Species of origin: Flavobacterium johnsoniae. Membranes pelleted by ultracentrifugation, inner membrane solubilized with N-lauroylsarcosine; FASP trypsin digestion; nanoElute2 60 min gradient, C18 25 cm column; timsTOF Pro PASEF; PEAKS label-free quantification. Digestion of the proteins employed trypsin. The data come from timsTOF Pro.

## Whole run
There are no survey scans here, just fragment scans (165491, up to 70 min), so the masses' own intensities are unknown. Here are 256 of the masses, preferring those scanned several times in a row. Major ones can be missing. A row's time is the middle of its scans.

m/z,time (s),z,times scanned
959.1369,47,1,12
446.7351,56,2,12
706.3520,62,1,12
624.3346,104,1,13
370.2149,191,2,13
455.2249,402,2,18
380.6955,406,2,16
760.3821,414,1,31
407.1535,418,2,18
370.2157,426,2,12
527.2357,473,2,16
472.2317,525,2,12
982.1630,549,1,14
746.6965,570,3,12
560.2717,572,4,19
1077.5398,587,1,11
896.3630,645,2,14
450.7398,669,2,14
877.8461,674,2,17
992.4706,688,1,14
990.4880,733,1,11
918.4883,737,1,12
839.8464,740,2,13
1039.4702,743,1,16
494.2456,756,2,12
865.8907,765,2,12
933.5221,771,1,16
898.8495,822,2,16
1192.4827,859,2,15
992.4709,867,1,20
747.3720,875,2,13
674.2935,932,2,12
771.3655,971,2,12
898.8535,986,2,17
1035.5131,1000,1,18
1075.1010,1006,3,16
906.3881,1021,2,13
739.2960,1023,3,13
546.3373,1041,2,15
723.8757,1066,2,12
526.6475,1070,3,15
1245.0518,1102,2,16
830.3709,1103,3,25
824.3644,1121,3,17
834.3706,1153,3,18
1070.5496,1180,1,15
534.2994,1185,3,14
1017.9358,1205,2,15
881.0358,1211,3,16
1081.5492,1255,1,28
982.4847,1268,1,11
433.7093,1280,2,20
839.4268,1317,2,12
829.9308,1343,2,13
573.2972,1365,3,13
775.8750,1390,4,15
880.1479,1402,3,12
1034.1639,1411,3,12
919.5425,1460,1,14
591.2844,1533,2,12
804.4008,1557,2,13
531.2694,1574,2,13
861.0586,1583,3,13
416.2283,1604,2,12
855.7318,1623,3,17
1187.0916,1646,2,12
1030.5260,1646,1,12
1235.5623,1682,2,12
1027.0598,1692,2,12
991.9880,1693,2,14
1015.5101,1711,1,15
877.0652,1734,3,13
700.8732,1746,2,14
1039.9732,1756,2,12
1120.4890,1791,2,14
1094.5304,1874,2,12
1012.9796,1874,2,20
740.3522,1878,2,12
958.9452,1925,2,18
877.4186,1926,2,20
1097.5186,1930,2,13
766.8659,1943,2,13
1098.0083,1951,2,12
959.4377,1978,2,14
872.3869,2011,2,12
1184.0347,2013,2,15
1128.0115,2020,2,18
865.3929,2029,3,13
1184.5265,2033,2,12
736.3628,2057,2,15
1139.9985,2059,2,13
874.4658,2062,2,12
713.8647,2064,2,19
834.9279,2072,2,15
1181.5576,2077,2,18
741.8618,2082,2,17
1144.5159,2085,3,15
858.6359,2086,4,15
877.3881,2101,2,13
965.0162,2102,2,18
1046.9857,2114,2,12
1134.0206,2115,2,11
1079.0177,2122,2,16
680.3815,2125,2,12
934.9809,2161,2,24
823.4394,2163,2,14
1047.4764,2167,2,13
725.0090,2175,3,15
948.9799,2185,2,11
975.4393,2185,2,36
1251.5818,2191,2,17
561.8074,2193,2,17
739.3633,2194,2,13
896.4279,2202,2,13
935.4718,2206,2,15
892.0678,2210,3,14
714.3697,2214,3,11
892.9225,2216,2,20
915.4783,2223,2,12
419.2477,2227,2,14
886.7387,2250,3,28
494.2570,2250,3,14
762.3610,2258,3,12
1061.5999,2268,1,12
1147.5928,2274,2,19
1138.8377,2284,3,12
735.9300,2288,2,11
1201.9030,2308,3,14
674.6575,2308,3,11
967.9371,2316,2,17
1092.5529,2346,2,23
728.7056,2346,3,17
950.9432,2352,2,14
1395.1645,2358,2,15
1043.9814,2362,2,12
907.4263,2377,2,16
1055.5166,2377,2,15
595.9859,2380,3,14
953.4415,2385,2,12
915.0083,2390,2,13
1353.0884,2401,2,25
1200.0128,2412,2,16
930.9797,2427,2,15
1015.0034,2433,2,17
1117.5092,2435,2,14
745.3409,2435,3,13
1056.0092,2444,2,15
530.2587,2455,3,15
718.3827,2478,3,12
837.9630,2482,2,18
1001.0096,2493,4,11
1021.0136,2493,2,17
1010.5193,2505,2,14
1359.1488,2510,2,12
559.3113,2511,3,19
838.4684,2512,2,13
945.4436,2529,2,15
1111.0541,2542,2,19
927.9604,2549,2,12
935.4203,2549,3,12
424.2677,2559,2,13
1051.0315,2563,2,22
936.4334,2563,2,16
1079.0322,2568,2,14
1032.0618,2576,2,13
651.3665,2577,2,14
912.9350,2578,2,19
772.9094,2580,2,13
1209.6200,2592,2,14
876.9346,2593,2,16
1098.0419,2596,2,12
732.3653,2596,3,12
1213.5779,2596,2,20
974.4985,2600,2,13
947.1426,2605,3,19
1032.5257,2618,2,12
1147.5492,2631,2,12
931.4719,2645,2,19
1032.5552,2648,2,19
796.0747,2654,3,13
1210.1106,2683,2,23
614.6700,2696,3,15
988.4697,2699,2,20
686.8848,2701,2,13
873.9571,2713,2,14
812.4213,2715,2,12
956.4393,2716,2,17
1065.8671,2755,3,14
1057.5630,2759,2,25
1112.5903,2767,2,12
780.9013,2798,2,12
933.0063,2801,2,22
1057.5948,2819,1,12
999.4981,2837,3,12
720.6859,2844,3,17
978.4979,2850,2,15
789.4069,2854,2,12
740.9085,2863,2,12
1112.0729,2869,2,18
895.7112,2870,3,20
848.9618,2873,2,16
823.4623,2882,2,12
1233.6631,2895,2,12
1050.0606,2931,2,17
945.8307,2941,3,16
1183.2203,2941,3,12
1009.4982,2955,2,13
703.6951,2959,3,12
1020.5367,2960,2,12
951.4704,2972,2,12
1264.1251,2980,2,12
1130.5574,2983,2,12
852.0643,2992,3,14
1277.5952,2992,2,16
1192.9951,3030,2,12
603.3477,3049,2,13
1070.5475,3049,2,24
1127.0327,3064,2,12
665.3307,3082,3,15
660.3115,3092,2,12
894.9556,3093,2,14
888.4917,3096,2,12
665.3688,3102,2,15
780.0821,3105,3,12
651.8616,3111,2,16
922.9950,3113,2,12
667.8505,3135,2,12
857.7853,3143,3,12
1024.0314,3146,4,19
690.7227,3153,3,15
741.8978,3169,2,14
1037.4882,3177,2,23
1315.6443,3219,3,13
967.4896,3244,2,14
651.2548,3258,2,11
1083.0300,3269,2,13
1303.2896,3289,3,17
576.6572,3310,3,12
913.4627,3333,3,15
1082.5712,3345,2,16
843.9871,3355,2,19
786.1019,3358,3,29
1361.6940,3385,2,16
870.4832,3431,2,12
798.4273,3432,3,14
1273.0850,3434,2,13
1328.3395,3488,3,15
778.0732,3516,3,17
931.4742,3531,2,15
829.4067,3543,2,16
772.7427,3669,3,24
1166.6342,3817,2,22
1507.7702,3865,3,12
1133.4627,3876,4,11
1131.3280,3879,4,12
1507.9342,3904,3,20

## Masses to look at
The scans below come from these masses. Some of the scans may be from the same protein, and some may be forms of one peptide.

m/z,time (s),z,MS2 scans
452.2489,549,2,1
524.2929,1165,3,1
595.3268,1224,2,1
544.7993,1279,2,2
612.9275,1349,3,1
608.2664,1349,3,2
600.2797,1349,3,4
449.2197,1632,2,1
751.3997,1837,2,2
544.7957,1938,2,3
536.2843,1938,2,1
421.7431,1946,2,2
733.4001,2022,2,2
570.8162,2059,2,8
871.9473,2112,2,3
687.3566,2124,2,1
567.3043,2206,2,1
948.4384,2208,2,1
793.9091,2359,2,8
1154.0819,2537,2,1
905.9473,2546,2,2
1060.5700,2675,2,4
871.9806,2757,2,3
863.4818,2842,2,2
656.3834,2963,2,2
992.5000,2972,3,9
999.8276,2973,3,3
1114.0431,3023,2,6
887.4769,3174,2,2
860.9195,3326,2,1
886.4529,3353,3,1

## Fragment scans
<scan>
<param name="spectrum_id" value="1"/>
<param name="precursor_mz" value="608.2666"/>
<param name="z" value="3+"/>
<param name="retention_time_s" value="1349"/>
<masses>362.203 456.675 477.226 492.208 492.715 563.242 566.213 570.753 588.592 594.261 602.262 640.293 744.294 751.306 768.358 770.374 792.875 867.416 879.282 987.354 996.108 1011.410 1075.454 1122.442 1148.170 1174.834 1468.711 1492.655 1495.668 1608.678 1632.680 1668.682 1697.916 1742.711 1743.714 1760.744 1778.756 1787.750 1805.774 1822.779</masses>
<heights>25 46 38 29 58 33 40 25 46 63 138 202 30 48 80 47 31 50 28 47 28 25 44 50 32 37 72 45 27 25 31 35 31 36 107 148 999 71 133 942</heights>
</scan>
Proposed sequence: TNDPFDKNVQYDSAGK and an aluminium ion in place of three protons (+23.958 Da), position not fixed by the fragments, 40%
From: TonB-dependent receptor, plug (Fjoh_0928, A5FLE9), if the peptide is right
Explained peaks: 1822.779 [precursor] | 640.293 [y6] | 602.262 [precursor-H2O+++] | 768.358 [y7] | 867.416 [y8] | 1492.655 [y13] | 477.226 [y5] | 362.203 [y4]

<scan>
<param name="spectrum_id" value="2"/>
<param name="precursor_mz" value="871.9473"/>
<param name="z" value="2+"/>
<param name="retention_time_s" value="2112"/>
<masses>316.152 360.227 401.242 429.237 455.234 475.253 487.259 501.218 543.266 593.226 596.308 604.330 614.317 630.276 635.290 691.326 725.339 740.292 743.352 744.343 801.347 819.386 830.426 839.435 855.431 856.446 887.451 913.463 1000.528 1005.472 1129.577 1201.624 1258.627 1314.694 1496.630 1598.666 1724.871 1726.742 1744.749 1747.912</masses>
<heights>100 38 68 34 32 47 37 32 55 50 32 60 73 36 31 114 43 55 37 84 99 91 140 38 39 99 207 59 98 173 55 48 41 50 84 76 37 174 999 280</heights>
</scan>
Proposed sequence: LSDIGGAELGPENLETK, 90%
From: Hydrophobic/amphiphilic exporter-1, HAE1 family/multidrug efflux pump (SAMN05444388_11042, A0A1M5SLD0)
Explained peaks: 887.451 [y8] | 830.426 [y7] | 316.152 [b3] | 856.446 [b9] | 1000.528 [y9] | 614.317 [b7] | 401.242 [a4] | 604.330 [y5] | 913.463 [b10] | 1129.577 [y10] | 725.339 [b8-H2O] | 743.352 [b8] | 429.237 [b4] | 596.308 [b7-H2O]

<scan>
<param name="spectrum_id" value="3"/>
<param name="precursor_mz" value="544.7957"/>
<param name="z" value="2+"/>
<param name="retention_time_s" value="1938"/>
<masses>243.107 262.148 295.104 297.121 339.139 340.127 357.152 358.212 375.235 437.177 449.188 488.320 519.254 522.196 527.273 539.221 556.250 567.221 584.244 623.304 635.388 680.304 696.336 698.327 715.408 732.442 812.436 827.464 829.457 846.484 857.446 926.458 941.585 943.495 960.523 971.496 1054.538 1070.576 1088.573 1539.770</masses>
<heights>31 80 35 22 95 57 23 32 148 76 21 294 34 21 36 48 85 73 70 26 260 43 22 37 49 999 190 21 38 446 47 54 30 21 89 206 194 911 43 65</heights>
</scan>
Proposed sequence: QNNPFLISR, 99%
From: TonB-dependent receptor, plug (Fjoh_0928, A5FLE9)
Explained peaks: 732.442 [y6] | 846.484 [y7] | 488.320 [y4] | 635.388 [y5] | 375.235 [y3] | 339.139 [b3-H2O] | 960.523 [y8] | 262.148 [y2] | 437.177 [b4-NH3] | 584.244 [b5-NH3] | 340.127 [b3-NH3] | 715.408 [y6-NH3] | 829.457 [y7-NH3] | 358.212 [y3-NH3] | 243.107 [b2] | 357.152 [b3] | 943.495 [y8-NH3]

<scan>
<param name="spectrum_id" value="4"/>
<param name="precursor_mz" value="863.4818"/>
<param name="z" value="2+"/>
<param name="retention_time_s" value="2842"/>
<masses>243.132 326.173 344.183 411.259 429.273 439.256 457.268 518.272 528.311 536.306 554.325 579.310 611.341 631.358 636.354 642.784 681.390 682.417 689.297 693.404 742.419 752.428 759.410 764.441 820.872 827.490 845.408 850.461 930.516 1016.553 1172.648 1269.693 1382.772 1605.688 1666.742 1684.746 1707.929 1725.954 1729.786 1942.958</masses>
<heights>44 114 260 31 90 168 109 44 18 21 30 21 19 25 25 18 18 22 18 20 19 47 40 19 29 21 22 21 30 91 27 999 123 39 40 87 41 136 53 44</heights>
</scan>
Proposed sequence: LETIPGVSAVQIWGQK, 99%
From: Hydrophobic/amphiphilic exporter-1, HAE1 family/multidrug efflux pump (SAMN05444388_11042, A0A1M5SLD0)
Explained peaks: 1269.693 [y12] | 344.183 [b3] | 439.256 [b4-H2O] | 1725.954 [precursor] | 1382.772 [y13] | 326.173 [b3-H2O] | 457.268 [b4] | 1016.553 [y9] | 429.273 [a4] | 243.132 [b2] | 518.272 [y4] | 759.410 [y6] | 554.325 [b5] | 1172.648 [y11] | 631.358 [y5] | 850.461 [b9-H2O] | 536.306 [b5-H2O] | 611.341 [b6] | 742.419 [y14++]

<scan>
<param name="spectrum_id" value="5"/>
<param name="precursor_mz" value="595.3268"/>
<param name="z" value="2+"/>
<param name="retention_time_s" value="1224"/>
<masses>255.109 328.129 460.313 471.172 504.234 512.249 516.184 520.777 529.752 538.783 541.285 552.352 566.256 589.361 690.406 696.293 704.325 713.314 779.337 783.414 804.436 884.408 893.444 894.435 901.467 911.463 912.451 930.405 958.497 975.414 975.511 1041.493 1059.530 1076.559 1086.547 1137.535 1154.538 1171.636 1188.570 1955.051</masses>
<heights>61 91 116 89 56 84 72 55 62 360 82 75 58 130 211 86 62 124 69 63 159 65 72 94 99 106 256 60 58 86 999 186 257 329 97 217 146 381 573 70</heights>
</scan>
Proposed sequence: LTGNNTELTVK, 99%
From: Hydrophobic/amphiphilic exporter-1, HAE1 family/multidrug efflux pump (SAMN05444388_11042, A0A1M5SLD0)
Explained peaks: 975.511 [y9] | 538.783 [y10++] | 1076.559 [y10] | 1059.530 [y10-NH3] | 690.406 [y6] | 589.361 [y5] | 713.314 [b7-NH3] | 460.313 [y4] | 901.467 [y8-NH3]

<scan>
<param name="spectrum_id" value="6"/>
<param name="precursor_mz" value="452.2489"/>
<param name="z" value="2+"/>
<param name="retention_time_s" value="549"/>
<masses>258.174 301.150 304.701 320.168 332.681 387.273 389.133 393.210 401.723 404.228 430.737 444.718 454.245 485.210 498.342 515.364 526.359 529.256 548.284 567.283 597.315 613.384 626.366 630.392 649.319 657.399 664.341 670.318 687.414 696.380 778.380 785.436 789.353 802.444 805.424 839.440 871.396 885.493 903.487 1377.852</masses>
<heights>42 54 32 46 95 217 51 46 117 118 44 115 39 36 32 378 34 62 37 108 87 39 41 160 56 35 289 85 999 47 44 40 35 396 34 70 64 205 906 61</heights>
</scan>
Proposed sequence: TDGDKIVR, 99%
From: Hydrophobic/amphiphilic exporter-1, HAE1 family/multidrug efflux pump (SAMN05444388_11042, A0A1M5SLD0)
Explained peaks: 687.414 [y6] | 903.487 [precursor] | 802.444 [y7] | 515.364 [y4] | 387.273 [y3] | 630.392 [y5] | 401.723 [y7++] | 301.150 [internal GDK] | 389.133 [b4] | 393.210 [y7-NH3++] | 498.342 [y4-NH3]

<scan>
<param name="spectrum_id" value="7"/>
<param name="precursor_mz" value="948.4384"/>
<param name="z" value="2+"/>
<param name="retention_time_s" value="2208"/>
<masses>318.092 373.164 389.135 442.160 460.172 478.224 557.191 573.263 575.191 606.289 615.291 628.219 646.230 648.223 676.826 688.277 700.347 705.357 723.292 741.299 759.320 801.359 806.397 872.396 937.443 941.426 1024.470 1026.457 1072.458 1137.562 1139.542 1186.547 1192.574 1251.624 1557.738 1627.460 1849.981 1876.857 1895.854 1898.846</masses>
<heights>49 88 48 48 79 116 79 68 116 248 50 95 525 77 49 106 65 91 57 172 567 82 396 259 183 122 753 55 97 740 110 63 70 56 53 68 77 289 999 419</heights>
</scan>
Proposed sequence: ADADSDAIISMTVQSDTR, 99%
From: Hydrophobic/amphiphilic exporter-1, HAE1 family/multidrug efflux pump (SAMN05444388_11042, A0A1M5SLD0)
Explained peaks: 1895.854 [precursor] | 1024.470 [y9] | 1137.562 [y10] | 759.320 [b8] | 646.230 [b7] | 806.397 [y7] | 872.396 [b9] | 606.289 [y5] | 937.443 [y8] | 741.299 [b8-H2O] | 941.426 [b10-H2O] | 478.224 [y4] | 575.191 [b6] | 1072.458 [b11-H2O] | 628.219 [b7-H2O] | 705.357 [y6] | 460.172 [b5] | 557.191 [b6-H2O] | 318.092 [internal DSD] | 442.160 [b5-H2O]

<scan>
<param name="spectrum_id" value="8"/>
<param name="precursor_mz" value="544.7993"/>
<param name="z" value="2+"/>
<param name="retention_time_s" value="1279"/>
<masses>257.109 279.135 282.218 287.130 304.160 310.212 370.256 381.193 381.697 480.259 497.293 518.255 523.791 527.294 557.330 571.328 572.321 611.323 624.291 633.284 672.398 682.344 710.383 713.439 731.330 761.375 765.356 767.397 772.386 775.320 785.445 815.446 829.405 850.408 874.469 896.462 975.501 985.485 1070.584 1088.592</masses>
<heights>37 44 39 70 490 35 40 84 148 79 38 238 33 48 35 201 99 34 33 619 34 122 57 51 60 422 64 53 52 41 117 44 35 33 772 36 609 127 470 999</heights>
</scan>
Proposed sequence: LTLKDVDER, 99%
From: Hydrophobic/amphiphilic exporter-1, HAE1 family/multidrug efflux pump (SAMN05444388_11042, A0A1M5SLD0)
Explained peaks: 1088.592 [precursor] | 874.469 [y7] | 633.284 [y5] | 975.501 [y8] | 304.160 [y2] | 761.375 [y6] | 518.255 [y4] | 785.445 [b7] | 381.193 [y6++] | 287.130 [y2-NH3] | 896.462 [b8-H2O] | 310.212 [b3-H2O]

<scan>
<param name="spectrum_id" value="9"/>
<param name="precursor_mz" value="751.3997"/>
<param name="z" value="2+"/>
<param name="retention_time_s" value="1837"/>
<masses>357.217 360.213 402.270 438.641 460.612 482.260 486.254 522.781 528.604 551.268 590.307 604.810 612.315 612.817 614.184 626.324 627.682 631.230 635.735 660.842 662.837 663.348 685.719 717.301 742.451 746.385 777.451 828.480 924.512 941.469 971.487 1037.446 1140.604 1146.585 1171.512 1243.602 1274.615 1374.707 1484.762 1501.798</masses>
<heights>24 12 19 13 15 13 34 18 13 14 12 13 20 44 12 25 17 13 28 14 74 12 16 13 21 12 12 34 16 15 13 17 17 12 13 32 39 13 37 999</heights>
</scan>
Proposed sequence: KVEEGMSPIEAAIK, 90%
From: Hydrophobic/amphiphilic exporter-1, HAE1 family/multidrug efflux pump (SAMN05444388_11042, A0A1M5SLD0)
Explained peaks: 1501.798 [precursor] | 1274.615 [y12] | 486.254 [b4] | 828.480 [y8] | 357.217 [b3] | 402.270 [y4] | 971.487 [b9]

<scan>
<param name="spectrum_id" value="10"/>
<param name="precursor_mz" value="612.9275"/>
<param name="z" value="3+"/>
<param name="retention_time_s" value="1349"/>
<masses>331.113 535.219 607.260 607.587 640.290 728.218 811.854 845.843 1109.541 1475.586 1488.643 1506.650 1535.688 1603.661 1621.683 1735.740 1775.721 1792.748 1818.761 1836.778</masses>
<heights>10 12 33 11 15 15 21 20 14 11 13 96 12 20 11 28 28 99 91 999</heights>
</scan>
Proposed sequence: TNDPFDKNVQYDSAGK with a calcium ion in place of two protons (+37.947 Da); the site is not settled, 90%
From: TonB-dependent receptor, plug (Fjoh_0928, A5FLE9)
Explained peaks: 1836.778 [precursor] | 1506.650 [y13] | 607.260 [precursor-NH3+++] | 1735.740 [y15] | 1603.661 [y14-H2O] | 845.843 [b15++] | 728.218 [b6] | 640.290 [y6] | 1109.541 [y10] | 1488.643 [y13-H2O] | 535.219 [b9++] | 1621.683 [y14] | 1475.586 [b12]

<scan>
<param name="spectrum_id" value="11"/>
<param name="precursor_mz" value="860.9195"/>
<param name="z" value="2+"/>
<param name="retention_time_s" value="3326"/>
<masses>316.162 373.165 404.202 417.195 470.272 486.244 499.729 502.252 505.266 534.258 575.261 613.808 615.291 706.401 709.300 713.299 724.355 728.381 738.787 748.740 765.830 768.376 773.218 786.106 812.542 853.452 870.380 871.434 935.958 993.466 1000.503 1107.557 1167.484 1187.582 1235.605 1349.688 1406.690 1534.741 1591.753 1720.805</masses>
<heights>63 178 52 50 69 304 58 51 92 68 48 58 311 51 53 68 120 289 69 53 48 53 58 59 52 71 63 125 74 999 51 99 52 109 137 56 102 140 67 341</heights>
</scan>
Proposed sequence: WWIEIPFETNGSNK, 90%
From: Arginase family enzyme (SAMN05444388_10144, A0A1M5FPU6)
Explained peaks: 993.466 [y9] | 615.291 [b4] | 486.244 [b3] | 728.381 [b5] | 373.165 [b2] | 1534.741 [y13] | 1235.605 [y11]

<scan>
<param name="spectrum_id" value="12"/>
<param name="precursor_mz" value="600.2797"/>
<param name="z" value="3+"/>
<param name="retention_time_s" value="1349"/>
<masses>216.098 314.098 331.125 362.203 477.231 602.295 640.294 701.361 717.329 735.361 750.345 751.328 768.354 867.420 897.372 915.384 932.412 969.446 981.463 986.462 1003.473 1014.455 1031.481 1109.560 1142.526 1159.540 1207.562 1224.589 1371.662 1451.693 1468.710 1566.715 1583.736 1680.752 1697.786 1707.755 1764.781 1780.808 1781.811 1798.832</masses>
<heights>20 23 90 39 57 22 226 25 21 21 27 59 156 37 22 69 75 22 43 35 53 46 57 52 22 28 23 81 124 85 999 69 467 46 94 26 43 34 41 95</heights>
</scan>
Compared with scan 10, this peptide measures about 37.94 Da lighter. The peaks in common include that scan's y6 and y10. Shifted by that mass: scan 10's y13 to 1468.710, y14 to 1583.736, y15 to 1697.786.
Proposed sequence: TNDPFDKNVQYDSAGK, 99%
From: TonB-dependent receptor, plug (Fjoh_0928, A5FLE9)
Explained peaks: 1468.710 [y13] | 1583.736 [y14] | 640.294 [y6] | 768.354 [y7] | 1371.662 [y12] | 1798.832 [precursor] | 1697.786 [y15] | 331.125 [b3] | 1451.693 [y13-NH3] | 1224.589 [y11] | 932.412 [b8] | 915.384 [b8-NH3] | 1566.715 [y14-NH3] | 751.328 [y7-NH3] | 477.231 [y5] | 1031.481 [b9] | 1109.560 [y10] | 1014.455 [b9-NH3] | 1680.752 [y15-NH3] | 981.463 [y9] | 362.203 [y4] | 867.420 [y8] | 1159.540 [b10] | 750.345 [y7-H2O] | 701.361 [internal PFDKNV] | 314.098 [b3-NH3] | 1207.562 [y11-NH3] | 602.295 [internal PFDKN] | 216.098 [b2]

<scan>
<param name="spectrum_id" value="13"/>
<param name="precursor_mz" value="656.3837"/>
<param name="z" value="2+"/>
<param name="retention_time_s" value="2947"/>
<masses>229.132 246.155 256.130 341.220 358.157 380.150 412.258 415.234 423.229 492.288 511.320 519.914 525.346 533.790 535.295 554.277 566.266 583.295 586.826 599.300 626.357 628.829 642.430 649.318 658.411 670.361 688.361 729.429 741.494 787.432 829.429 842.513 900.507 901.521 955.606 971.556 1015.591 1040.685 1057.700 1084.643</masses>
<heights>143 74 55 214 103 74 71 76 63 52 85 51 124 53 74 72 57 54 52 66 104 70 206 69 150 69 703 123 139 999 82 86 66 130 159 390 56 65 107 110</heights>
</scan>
Proposed sequence: INIAIVGVLEDR, 90%
From: Arginase family enzyme (SAMN05444388_10144, A0A1M5FPU6)
Explained peaks: 787.432 [y7] | 688.361 [y6] | 971.556 [y9] | 341.220 [b3] | 525.346 [b5] | 1084.643 [y10] | 412.258 [b4] | 670.361 [y6-H2O] | 900.507 [y8]

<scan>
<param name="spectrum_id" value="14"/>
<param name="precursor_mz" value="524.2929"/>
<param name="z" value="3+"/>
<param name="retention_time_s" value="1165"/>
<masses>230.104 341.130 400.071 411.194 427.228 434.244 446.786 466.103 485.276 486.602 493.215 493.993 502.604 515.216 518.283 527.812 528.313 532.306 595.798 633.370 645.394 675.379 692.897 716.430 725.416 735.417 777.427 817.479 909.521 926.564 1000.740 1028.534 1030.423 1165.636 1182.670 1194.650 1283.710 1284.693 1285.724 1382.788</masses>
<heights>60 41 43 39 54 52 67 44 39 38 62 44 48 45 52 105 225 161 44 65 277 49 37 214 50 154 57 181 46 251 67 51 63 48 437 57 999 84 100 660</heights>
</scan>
Proposed sequence: TSVTQQPTIAVNRR, 90%
From: Hydrophobic/amphiphilic exporter-1, HAE1 family/multidrug efflux pump (SAMN05444388_11042, A0A1M5SLD0)
Explained peaks: 1283.710 [y11] | 1382.788 [y12] | 1182.670 [y10] | 926.564 [y8] | 735.417 [y13++] | 527.812 [y9++] | 518.283 [precursor-H2O+++] | 1165.636 [y10-NH3] | 909.521 [y8-NH3]

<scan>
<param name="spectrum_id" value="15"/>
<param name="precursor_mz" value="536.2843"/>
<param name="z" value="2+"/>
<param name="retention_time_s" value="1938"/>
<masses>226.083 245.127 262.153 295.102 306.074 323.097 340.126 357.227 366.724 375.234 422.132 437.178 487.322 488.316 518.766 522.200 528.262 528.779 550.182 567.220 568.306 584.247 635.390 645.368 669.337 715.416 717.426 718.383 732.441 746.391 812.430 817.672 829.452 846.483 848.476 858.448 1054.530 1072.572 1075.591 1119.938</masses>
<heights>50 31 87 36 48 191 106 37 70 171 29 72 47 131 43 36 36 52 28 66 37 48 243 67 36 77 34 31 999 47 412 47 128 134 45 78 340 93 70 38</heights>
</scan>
Compared with scan 3, this peptide measures about 17.02 Da lighter. The peaks in common include scan 3's y2, y3, y4, y5, y6 and y7. Shifted by that mass: scan 3's b2 to 226.083, b3 to 340.126.
Proposed sequence: (-17.03)-QNNPFLISR, 99%
From: TonB-dependent receptor, plug (Fjoh_0928, A5FLE9)
Explained peaks: 732.441 [y6] | 635.390 [y5] | 323.097 [b3-NH3] | 375.234 [y3] | 846.483 [y7] | 488.316 [y4] | 829.452 [y7-NH3] | 340.126 [b3] | 262.153 [y2] | 715.416 [y6-NH3] | 437.178 [b4] | 366.724 [y6++] | 567.220 [b5-NH3] | 226.083 [b2] | 584.247 [b5] | 357.227 [y3-H2O] | 245.127 [y2-NH3]

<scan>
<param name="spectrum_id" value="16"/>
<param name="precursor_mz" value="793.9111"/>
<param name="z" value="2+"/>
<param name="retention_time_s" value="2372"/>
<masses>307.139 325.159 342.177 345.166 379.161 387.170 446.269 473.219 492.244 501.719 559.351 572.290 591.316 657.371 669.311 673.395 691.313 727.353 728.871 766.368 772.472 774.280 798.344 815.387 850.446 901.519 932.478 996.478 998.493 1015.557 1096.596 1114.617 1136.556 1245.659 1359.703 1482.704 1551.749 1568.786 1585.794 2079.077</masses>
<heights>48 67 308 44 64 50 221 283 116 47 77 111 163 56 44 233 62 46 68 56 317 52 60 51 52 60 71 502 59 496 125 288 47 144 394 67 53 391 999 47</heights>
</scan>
Proposed sequence: NINMVNEVNLTAVR, 90%
From: Arginase family enzyme (SAMN05444388_10144, A0A1M5FPU6)
Explained peaks: 1015.557 [y9] | 1359.703 [y12] | 772.472 [y7] | 342.177 [b3] | 1114.617 [y10] | 473.219 [b4] | 673.395 [y6] | 446.269 [y4] | 1245.659 [y11] | 1096.596 [y10-H2O] | 572.290 [b5] | 559.351 [y5] | 901.519 [y8] | 798.344 [b7-NH3] | 815.387 [b7] | 669.311 [b6-NH3]

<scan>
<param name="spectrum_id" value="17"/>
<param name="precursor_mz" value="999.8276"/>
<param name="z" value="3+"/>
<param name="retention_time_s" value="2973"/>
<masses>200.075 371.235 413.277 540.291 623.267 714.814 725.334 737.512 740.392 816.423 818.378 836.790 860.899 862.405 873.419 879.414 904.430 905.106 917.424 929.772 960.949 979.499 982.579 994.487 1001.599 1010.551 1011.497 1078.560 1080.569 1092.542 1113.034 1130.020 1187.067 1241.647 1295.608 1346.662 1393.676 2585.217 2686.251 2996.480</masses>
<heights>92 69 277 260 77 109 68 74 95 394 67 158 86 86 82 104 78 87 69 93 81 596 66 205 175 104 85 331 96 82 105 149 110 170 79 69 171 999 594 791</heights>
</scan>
Proposed sequence: VLVTPDNPYGLTFDTTYVYGQNQTIR, carrying a sodium ion in place of a proton (+21.982 Da) at an undetermined site, 40%
From: TonB-dependent receptor, plug (Fjoh_0928, A5FLE9), if the peptide is right
Explained peaks: 2585.217 [y22] | 979.499 [y8] | 2686.251 [y23] | 816.423 [y7] | 1078.560 [y9] | 413.277 [b4] | 1241.647 [y10] | 1130.020 [y19++] | 1187.067 [y20++] | 371.235 [y3-H2O]

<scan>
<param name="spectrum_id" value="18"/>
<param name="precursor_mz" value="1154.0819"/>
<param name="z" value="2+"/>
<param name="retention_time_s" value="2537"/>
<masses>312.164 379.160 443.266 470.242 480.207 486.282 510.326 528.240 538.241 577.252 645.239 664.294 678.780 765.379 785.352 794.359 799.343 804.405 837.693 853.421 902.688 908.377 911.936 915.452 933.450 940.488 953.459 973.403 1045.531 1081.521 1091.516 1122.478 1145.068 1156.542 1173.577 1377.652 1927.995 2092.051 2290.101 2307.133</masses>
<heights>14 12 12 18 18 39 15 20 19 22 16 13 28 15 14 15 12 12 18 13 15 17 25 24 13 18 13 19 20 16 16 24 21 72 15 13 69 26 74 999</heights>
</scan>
Proposed sequence: TNYTGANADIIESQITEPLEK, 90%
From: Hydrophobic/amphiphilic exporter-1, HAE1 family/multidrug efflux pump (SAMN05444388_11042, A0A1M5SLD0)
Explained peaks: 2307.133 [precursor] | 2092.051 [y19] | 1145.068 [precursor-H2O++] | 940.488 [y8-NH3] | 480.207 [b4] | 908.377 [b9] | 1173.577 [y10] | 379.160 [b3]

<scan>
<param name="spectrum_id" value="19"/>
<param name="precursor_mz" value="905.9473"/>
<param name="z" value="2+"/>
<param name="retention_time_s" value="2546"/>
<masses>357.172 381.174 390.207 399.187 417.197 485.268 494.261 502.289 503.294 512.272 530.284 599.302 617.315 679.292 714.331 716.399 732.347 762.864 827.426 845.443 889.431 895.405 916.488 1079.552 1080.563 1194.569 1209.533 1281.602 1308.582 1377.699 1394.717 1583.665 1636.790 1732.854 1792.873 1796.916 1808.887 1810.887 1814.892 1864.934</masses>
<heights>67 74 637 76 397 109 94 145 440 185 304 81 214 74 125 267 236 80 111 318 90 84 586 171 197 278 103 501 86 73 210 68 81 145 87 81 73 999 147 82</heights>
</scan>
Proposed sequence: SSLELSDYAENVISQR, 99%
From: Hydrophobic/amphiphilic exporter-1, HAE1 family/multidrug efflux pump (SAMN05444388_11042, A0A1M5SLD0)
Explained peaks: 1810.887 [precursor] | 390.207 [y3] | 916.488 [y8] | 1281.602 [y11] | 503.294 [y4] | 417.197 [b4] | 845.443 [y7] | 530.284 [b5] | 1194.569 [y10] | 716.399 [y6] | 732.347 [b7] | 617.315 [b6] | 1394.717 [y12] | 1080.563 [y9 isotope] | 512.272 [b5-H2O] | 1079.552 [y9] | 502.289 [a5] | 714.331 [b7-H2O] | 827.426 [y7-H2O] | 1209.533 [b11] | 1308.582 [b12] | 895.405 [b8] | 1636.790 [b15] | 599.302 [b6-H2O] | 399.187 [b4-H2O]

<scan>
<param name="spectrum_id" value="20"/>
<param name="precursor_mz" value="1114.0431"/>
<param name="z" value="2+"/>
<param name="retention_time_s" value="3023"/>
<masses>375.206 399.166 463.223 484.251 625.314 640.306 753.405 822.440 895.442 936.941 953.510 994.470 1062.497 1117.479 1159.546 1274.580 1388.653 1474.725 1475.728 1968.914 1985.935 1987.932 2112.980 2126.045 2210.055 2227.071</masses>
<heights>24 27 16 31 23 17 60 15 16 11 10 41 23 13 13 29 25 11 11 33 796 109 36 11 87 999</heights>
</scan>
Proposed sequence: IQPWDLSIDYTGNVYSPMK, 90%
From: TonB-dependent receptor, plug (Fjoh_0928, A5FLE9)
Explained peaks: 2227.071 [precursor] | 1985.935 [y17] | 753.405 [b6] | 1968.914 [y17-NH3] | 1274.580 [y11] | 399.166 [internal PWD] | 375.206 [y3] | 640.306 [b5] | 895.442 [y8] | 1159.546 [y10] | 953.510 [b8]

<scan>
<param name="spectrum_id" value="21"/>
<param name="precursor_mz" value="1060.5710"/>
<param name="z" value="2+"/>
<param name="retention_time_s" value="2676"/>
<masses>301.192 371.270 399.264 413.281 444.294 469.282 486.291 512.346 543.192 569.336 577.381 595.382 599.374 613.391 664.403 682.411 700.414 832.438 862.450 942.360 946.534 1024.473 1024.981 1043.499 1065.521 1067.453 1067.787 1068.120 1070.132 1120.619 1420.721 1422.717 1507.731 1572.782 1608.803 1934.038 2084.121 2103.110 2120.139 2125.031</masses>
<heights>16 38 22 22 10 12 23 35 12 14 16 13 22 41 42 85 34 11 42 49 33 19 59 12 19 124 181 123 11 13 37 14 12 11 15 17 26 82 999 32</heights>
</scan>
Proposed sequence: VSLVITSPGFSSNSVNSGLVR, 90%
From: Hydrophobic/amphiphilic exporter-1, HAE1 family/multidrug efflux pump (SAMN05444388_11042, A0A1M5SLD0)
Explained peaks: 2120.139 [precursor] | 682.411 [b7-H2O] | 613.391 [b6] | 1420.721 [y14] | 512.346 [b5] | 399.264 [b4] | 1934.038 [y19] | 1608.803 [y16] | 595.382 [b6-H2O] | 1572.782 [b16-NH3] | 444.294 [y4]

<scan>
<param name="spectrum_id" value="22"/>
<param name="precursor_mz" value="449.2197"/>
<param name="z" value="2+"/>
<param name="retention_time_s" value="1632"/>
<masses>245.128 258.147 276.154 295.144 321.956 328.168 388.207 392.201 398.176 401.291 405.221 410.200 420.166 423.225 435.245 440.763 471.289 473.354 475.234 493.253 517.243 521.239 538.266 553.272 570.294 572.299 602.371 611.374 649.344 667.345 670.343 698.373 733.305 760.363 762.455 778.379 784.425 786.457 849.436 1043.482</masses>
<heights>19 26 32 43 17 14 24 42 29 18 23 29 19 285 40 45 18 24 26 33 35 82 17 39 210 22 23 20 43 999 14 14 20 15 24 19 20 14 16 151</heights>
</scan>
Proposed sequence: TEPFFEK, 99%
From: Hydrophobic/amphiphilic exporter-1, HAE1 family/multidrug efflux pump (SAMN05444388_11042, A0A1M5SLD0)
Explained peaks: 667.345 [y5] | 423.225 [y3] | 570.294 [y4] | 521.239 [internal EPFF] | 649.344 [y5-H2O] | 295.144 [internal FF] | 553.272 [y4-NH3] | 276.154 [y2] | 258.147 [y2-H2O] | 405.221 [y3-H2O] | 733.305 [b6-H2O] | 245.128 [internal PF] | 778.379 [y6-H2O]

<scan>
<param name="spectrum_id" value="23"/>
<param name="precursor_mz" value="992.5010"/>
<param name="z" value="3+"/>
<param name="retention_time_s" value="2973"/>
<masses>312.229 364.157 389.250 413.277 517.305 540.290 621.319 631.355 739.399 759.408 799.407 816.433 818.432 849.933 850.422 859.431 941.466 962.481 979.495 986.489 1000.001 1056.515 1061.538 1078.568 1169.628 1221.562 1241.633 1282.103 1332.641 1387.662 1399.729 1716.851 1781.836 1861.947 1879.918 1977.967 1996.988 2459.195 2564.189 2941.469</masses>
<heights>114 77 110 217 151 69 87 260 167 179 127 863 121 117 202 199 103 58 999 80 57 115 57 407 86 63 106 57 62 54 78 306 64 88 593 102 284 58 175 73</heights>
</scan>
Proposed sequence: VLVTPDNPYGLTFDTTYVYGQNQTIR, 99%
From: TonB-dependent receptor, plug (Fjoh_0928, A5FLE9)
Explained peaks: 979.495 [y8] | 816.433 [y7] | 1879.918 [b17-H2O] | 1078.568 [y9] | 1716.851 [b16-H2O] | 1996.988 [b18] | 631.355 [y5] | 413.277 [b4] | 759.408 [y6] | 739.399 [b7] | 517.305 [y4] | 799.407 [y7-NH3] | 818.432 [b8-H2O] | 312.229 [b3] | 389.250 [y3] | 1241.633 [y10] | 621.319 [y10++] | 1169.628 [b11] | 986.489 [precursor-H2O+++] | 1399.729 [b13-H2O] | 1332.641 [y23++] | 2459.195 [b22] | 962.481 [y8-NH3] | 1061.538 [y9-NH3] | 1282.103 [y22++]

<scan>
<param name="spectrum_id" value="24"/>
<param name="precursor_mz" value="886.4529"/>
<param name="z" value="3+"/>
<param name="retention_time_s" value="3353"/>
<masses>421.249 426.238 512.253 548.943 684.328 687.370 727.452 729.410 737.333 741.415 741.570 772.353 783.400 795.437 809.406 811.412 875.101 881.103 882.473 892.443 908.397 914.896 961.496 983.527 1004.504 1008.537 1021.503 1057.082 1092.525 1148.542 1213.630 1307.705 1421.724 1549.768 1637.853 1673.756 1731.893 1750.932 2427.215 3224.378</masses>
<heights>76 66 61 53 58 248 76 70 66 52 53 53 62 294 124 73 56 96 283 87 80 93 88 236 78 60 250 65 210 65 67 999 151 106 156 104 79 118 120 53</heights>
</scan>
Proposed sequence: unknown

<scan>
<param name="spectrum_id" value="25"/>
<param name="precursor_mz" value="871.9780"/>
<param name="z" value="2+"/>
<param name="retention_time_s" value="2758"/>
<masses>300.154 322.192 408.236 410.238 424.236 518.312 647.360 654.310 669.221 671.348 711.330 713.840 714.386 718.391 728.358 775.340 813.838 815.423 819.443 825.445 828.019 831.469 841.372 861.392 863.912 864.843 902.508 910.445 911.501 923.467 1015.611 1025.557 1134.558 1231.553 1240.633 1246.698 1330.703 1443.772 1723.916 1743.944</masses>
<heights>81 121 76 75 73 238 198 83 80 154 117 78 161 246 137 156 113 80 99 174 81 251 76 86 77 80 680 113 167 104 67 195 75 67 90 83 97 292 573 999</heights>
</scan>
Proposed sequence: LGEISNNIALAEPVFR, 99%
From: Arginase family enzyme (SAMN05444388_10144, A0A1M5FPU6)
Explained peaks: 902.508 [y8] | 1443.772 [y13] | 831.469 [y7] | 718.391 [y6] | 518.312 [y4] | 647.360 [y5] | 1025.557 [b10] | 728.358 [b7] | 322.192 [y2] | 711.330 [b7-NH3] | 1330.703 [y12] | 300.154 [b3] | 815.423 [y15++] | 1015.611 [y9]

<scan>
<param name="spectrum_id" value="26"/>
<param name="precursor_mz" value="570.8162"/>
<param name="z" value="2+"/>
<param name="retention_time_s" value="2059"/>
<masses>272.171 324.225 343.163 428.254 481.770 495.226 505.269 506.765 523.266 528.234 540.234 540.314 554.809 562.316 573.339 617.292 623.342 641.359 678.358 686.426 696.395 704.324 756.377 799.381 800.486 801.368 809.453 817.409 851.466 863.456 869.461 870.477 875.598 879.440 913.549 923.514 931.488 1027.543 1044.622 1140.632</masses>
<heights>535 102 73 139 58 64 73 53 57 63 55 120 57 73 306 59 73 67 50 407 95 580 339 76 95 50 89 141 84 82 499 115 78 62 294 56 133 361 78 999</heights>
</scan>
Proposed sequence: LPLLSETDPR, 99%
From: TonB-dependent receptor, plug (Fjoh_0928, A5FLE9)
Explained peaks: 1140.632 [precursor] | 704.324 [y6] | 272.171 [y2] | 869.461 [b8] | 1027.543 [y9] | 817.409 [y7] | 324.225 [b3] | 851.466 [b8-H2O] | 799.381 [y7-H2O] | 505.269 [y9-H2O++] | 617.292 [y5]

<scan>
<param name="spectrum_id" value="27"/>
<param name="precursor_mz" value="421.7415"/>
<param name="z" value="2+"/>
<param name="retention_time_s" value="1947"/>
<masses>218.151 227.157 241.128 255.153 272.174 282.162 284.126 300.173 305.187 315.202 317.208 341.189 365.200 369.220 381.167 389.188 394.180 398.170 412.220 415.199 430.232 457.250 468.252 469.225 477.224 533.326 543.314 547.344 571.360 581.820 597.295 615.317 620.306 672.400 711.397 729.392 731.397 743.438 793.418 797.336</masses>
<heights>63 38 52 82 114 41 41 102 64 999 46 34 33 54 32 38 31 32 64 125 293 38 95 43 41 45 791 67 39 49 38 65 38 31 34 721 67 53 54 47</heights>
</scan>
Proposed sequence: LWIDPAK, 99%
From: Hydrophobic/amphiphilic exporter-1, HAE1 family/multidrug efflux pump (SAMN05444388_11042, A0A1M5SLD0)
Explained peaks: 315.202 [y3] | 543.314 [y5] | 729.392 [y6] | 430.232 [y4] | 415.199 [internal WID] | 272.174 [a2] | 300.173 [b2] | 412.220 [y4-H2O] | 218.151 [y2] | 284.126 [internal DPA] | 282.162 [b2-H2O] | 365.200 [y6++]

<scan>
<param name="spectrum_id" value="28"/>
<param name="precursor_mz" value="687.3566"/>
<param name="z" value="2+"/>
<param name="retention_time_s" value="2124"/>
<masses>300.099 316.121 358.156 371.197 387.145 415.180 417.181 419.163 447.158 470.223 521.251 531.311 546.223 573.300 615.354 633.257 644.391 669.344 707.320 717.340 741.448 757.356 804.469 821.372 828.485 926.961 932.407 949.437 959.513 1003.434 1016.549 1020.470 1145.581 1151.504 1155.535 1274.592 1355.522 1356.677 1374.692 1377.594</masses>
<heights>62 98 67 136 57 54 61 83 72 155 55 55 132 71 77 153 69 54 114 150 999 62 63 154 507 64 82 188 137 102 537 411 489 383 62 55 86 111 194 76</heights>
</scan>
Proposed sequence: VEEGMSPIEAAIK, 99%
From: Hydrophobic/amphiphilic exporter-1, HAE1 family/multidrug efflux pump (SAMN05444388_11042, A0A1M5SLD0)
Explained peaks: 741.448 [y7] | 1016.549 [y10] | 828.485 [y8] | 1145.581 [y11] | 633.257 [b6] | 959.513 [y9] | 546.223 [b5] | 573.300 [y11++] | 644.391 [y6] | 358.156 [b3] | 531.311 [y5] | 415.180 [b4]

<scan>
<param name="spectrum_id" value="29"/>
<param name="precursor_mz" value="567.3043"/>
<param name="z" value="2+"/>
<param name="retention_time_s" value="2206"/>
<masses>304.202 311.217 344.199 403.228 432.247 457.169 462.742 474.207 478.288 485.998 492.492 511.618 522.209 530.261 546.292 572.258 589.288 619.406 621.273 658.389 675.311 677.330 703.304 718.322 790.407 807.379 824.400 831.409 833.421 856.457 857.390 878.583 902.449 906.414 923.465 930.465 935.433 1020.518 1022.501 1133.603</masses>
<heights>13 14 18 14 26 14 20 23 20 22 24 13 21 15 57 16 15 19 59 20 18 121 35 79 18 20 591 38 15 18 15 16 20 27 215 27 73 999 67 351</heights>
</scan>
Proposed sequence: IPVFMNEVGK, 99%
From: Hydrophobic/amphiphilic exporter-1, HAE1 family/multidrug efflux pump (SAMN05444388_11042, A0A1M5SLD0)
Explained peaks: 1020.518 [y9] | 824.400 [y7] | 1133.603 [precursor] | 923.465 [y8] | 677.330 [y6] | 718.322 [internal PVFMNE] | 546.292 [y5] | 831.409 [b7] | 930.465 [b8] | 432.247 [y4] | 807.379 [y7-NH3] | 344.199 [internal PVF]

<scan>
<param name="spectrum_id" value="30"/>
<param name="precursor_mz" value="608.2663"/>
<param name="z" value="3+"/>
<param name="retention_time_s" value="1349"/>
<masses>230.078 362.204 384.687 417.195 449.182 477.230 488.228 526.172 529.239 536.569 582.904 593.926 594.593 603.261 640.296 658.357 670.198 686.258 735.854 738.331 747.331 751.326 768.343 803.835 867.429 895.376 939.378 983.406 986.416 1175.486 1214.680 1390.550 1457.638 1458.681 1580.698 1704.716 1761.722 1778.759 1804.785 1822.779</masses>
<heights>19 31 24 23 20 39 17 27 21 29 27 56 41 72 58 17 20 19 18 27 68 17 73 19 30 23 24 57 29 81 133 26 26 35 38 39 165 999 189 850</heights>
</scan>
Proposed sequence: TNDPFDKNVQYDSAGK, carrying an aluminium ion in place of three protons (+23.958 Da) at an undetermined site, 40%
From: TonB-dependent receptor, plug (Fjoh_0928, A5FLE9), if the peptide is right
Explained peaks: 1822.779 [precursor] | 768.343 [y7] | 640.296 [y6] | 1704.716 [y15-NH3] | 477.230 [y5] | 362.204 [y4] | 867.429 [y8] | 536.569 [y14+++] | 384.687 [y7++] | 751.326 [y7-NH3]

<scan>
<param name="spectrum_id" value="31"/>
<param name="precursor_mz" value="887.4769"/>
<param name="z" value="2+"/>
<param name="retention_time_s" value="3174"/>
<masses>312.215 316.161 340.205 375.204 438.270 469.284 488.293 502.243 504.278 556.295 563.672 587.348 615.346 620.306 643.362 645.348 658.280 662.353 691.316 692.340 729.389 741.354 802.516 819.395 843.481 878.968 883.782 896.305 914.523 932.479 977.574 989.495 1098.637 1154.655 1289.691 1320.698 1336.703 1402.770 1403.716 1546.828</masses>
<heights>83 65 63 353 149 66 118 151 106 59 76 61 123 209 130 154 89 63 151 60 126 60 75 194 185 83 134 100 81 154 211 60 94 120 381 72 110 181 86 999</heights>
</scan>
Proposed sequence: GGLPIQYIIQAPNFDK, 90%
From: Hydrophobic/amphiphilic exporter-1, HAE1 family/multidrug efflux pump (SAMN05444388_11042, A0A1M5SLD0)
Explained peaks: 1546.828 [y13] | 620.306 [y5] | 819.395 [y7] | 932.479 [y8] | 438.270 [b5] | 729.389 [b7] | 615.346 [internal PIQYI] | 1154.655 [b11] | 1336.703 [y11] | 878.968 [precursor-NH3++]

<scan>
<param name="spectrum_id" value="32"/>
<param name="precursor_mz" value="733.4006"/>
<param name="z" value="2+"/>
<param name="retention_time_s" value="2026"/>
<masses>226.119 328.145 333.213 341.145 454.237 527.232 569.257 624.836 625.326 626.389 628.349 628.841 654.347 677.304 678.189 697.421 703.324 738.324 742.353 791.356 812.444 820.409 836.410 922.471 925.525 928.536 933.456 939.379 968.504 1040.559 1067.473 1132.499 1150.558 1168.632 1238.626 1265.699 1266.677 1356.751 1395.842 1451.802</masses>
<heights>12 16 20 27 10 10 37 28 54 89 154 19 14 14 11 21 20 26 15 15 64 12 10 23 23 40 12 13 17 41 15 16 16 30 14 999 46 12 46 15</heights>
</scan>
Proposed sequence: SLPQDIDAPPVVSK, 99%
From: Hydrophobic/amphiphilic exporter-1, HAE1 family/multidrug efflux pump (SAMN05444388_11042, A0A1M5SLD0)
Explained peaks: 626.389 [y6] | 812.444 [y8] | 1040.559 [y10] | 1168.632 [y11] | 624.836 [y12-NH3++] | 925.525 [y9] | 697.421 [y7] | 333.213 [y3] | 654.347 [b6]

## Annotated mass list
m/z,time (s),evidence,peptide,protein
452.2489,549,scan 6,TDGDKIVR,"Hydrophobic/amphiphilic exporter-1, HAE1 family/multidrug efflux pump (A0A1M5SLD0)"
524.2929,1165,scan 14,TSVTQQPTIAVNRR,"Hydrophobic/amphiphilic exporter-1, HAE1 family/multidrug efflux pump (A0A1M5SLD0)"
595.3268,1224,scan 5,LTGNNTELTVK,"Hydrophobic/amphiphilic exporter-1, HAE1 family/multidrug efflux pump (A0A1M5SLD0)"
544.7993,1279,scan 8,LTLKDVDER,"Hydrophobic/amphiphilic exporter-1, HAE1 family/multidrug efflux pump (A0A1M5SLD0)"
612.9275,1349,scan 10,TNDPFDKNVQYDSAGK + a calcium ion in place of two protons (+37.947 Da) (site open),"TonB-dependent receptor, plug (A5FLE9)"
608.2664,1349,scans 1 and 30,TNDPFDKNVQYDSAGK + an aluminium ion in place of three protons (+23.958 Da) (site open) (only a guess),"TonB-dependent receptor, plug (A5FLE9), if the peptide is right"
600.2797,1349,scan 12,TNDPFDKNVQYDSAGK,"TonB-dependent receptor, plug (A5FLE9)"
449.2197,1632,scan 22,TEPFFEK,"Hydrophobic/amphiphilic exporter-1, HAE1 family/multidrug efflux pump (A0A1M5SLD0)"
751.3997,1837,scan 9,KVEEGMSPIEAAIK,"Hydrophobic/amphiphilic exporter-1, HAE1 family/multidrug efflux pump (A0A1M5SLD0)"
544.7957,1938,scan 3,QNNPFLISR,"TonB-dependent receptor, plug (A5FLE9)"
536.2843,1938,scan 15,(-17.03)-QNNPFLISR,"TonB-dependent receptor, plug (A5FLE9)"
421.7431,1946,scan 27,LWIDPAK,"Hydrophobic/amphiphilic exporter-1, HAE1 family/multidrug efflux pump (A0A1M5SLD0)"
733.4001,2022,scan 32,SLPQDIDAPPVVSK,"Hydrophobic/amphiphilic exporter-1, HAE1 family/multidrug efflux pump (A0A1M5SLD0)"
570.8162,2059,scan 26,LPLLSETDPR,"TonB-dependent receptor, plug (A5FLE9)"
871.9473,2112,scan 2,LSDIGGAELGPENLETK,"Hydrophobic/amphiphilic exporter-1, HAE1 family/multidrug efflux pump (A0A1M5SLD0)"
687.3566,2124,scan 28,VEEGMSPIEAAIK,"Hydrophobic/amphiphilic exporter-1, HAE1 family/multidrug efflux pump (A0A1M5SLD0)"
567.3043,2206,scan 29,IPVFMNEVGK,"Hydrophobic/amphiphilic exporter-1, HAE1 family/multidrug efflux pump (A0A1M5SLD0)"
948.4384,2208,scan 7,ADADSDAIISMTVQSDTR,"Hydrophobic/amphiphilic exporter-1, HAE1 family/multidrug efflux pump (A0A1M5SLD0)"
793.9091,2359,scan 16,NINMVNEVNLTAVR,Arginase family enzyme (A0A1M5FPU6)
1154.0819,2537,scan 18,TNYTGANADIIESQITEPLEK,"Hydrophobic/amphiphilic exporter-1, HAE1 family/multidrug efflux pump (A0A1M5SLD0)"
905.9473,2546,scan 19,SSLELSDYAENVISQR,"Hydrophobic/amphiphilic exporter-1, HAE1 family/multidrug efflux pump (A0A1M5SLD0)"
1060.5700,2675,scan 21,VSLVITSPGFSSNSVNSGLVR,"Hydrophobic/amphiphilic exporter-1, HAE1 family/multidrug efflux pump (A0A1M5SLD0)"
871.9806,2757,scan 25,LGEISNNIALAEPVFR,Arginase family enzyme (A0A1M5FPU6)
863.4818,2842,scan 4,LETIPGVSAVQIWGQK,"Hydrophobic/amphiphilic exporter-1, HAE1 family/multidrug efflux pump (A0A1M5SLD0)"
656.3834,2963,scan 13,INIAIVGVLEDR,Arginase family enzyme (A0A1M5FPU6)
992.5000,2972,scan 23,VLVTPDNPYGLTFDTTYVYGQNQTIR,"TonB-dependent receptor, plug (A5FLE9)"
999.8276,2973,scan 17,"VLVTPDNPYGLTFDTTYVYGQNQTIR, carrying a sodium ion in place of a proton (+21.982 Da) at an undetermined site (only a guess)","TonB-dependent receptor, plug (A5FLE9), if the peptide is right"
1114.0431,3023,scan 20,IQPWDLSIDYTGNVYSPMK,"TonB-dependent receptor, plug (A5FLE9)"
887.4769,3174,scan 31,GGLPIQYIIQAPNFDK,"Hydrophobic/amphiphilic exporter-1, HAE1 family/multidrug efflux pump (A0A1M5SLD0)"
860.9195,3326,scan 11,WWIEIPFETNGSNK,Arginase family enzyme (A0A1M5FPU6)
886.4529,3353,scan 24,not assigned,-

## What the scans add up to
- Scans 2, 4, 5, 6, 7, 8, 9, 14, 18, 19, 21, 22, 27, 28, 29, 31 and 32: 17 peptides of Hydrophobic/amphiphilic exporter-1, HAE1 family/multidrug efflux pump (SAMN05444388_11042, A0A1M5SLD0). These scans cover residues 49-69, 118-181, 187-193, 220-230, 248-272, 413-426, 504-510, 595-624, 647-676 and 681-690 of its 1032 residues.
- Scans 3, 10, 12, 15, 20, 23 and 26: 5 peptides of TonB-dependent receptor, plug (Fjoh_0928, A5FLE9). These scans cover residues 624-652 and 690-740 of its 750 residues. Scans 1, 17 and 30 may belong here too.
- Scans 11, 13, 16 and 25: 4 peptides of Arginase family enzyme (SAMN05444388_10144, A0A1M5FPU6). These scans cover residues 43-54, 56-69, 207-222 and 335-348 of its 383 residues.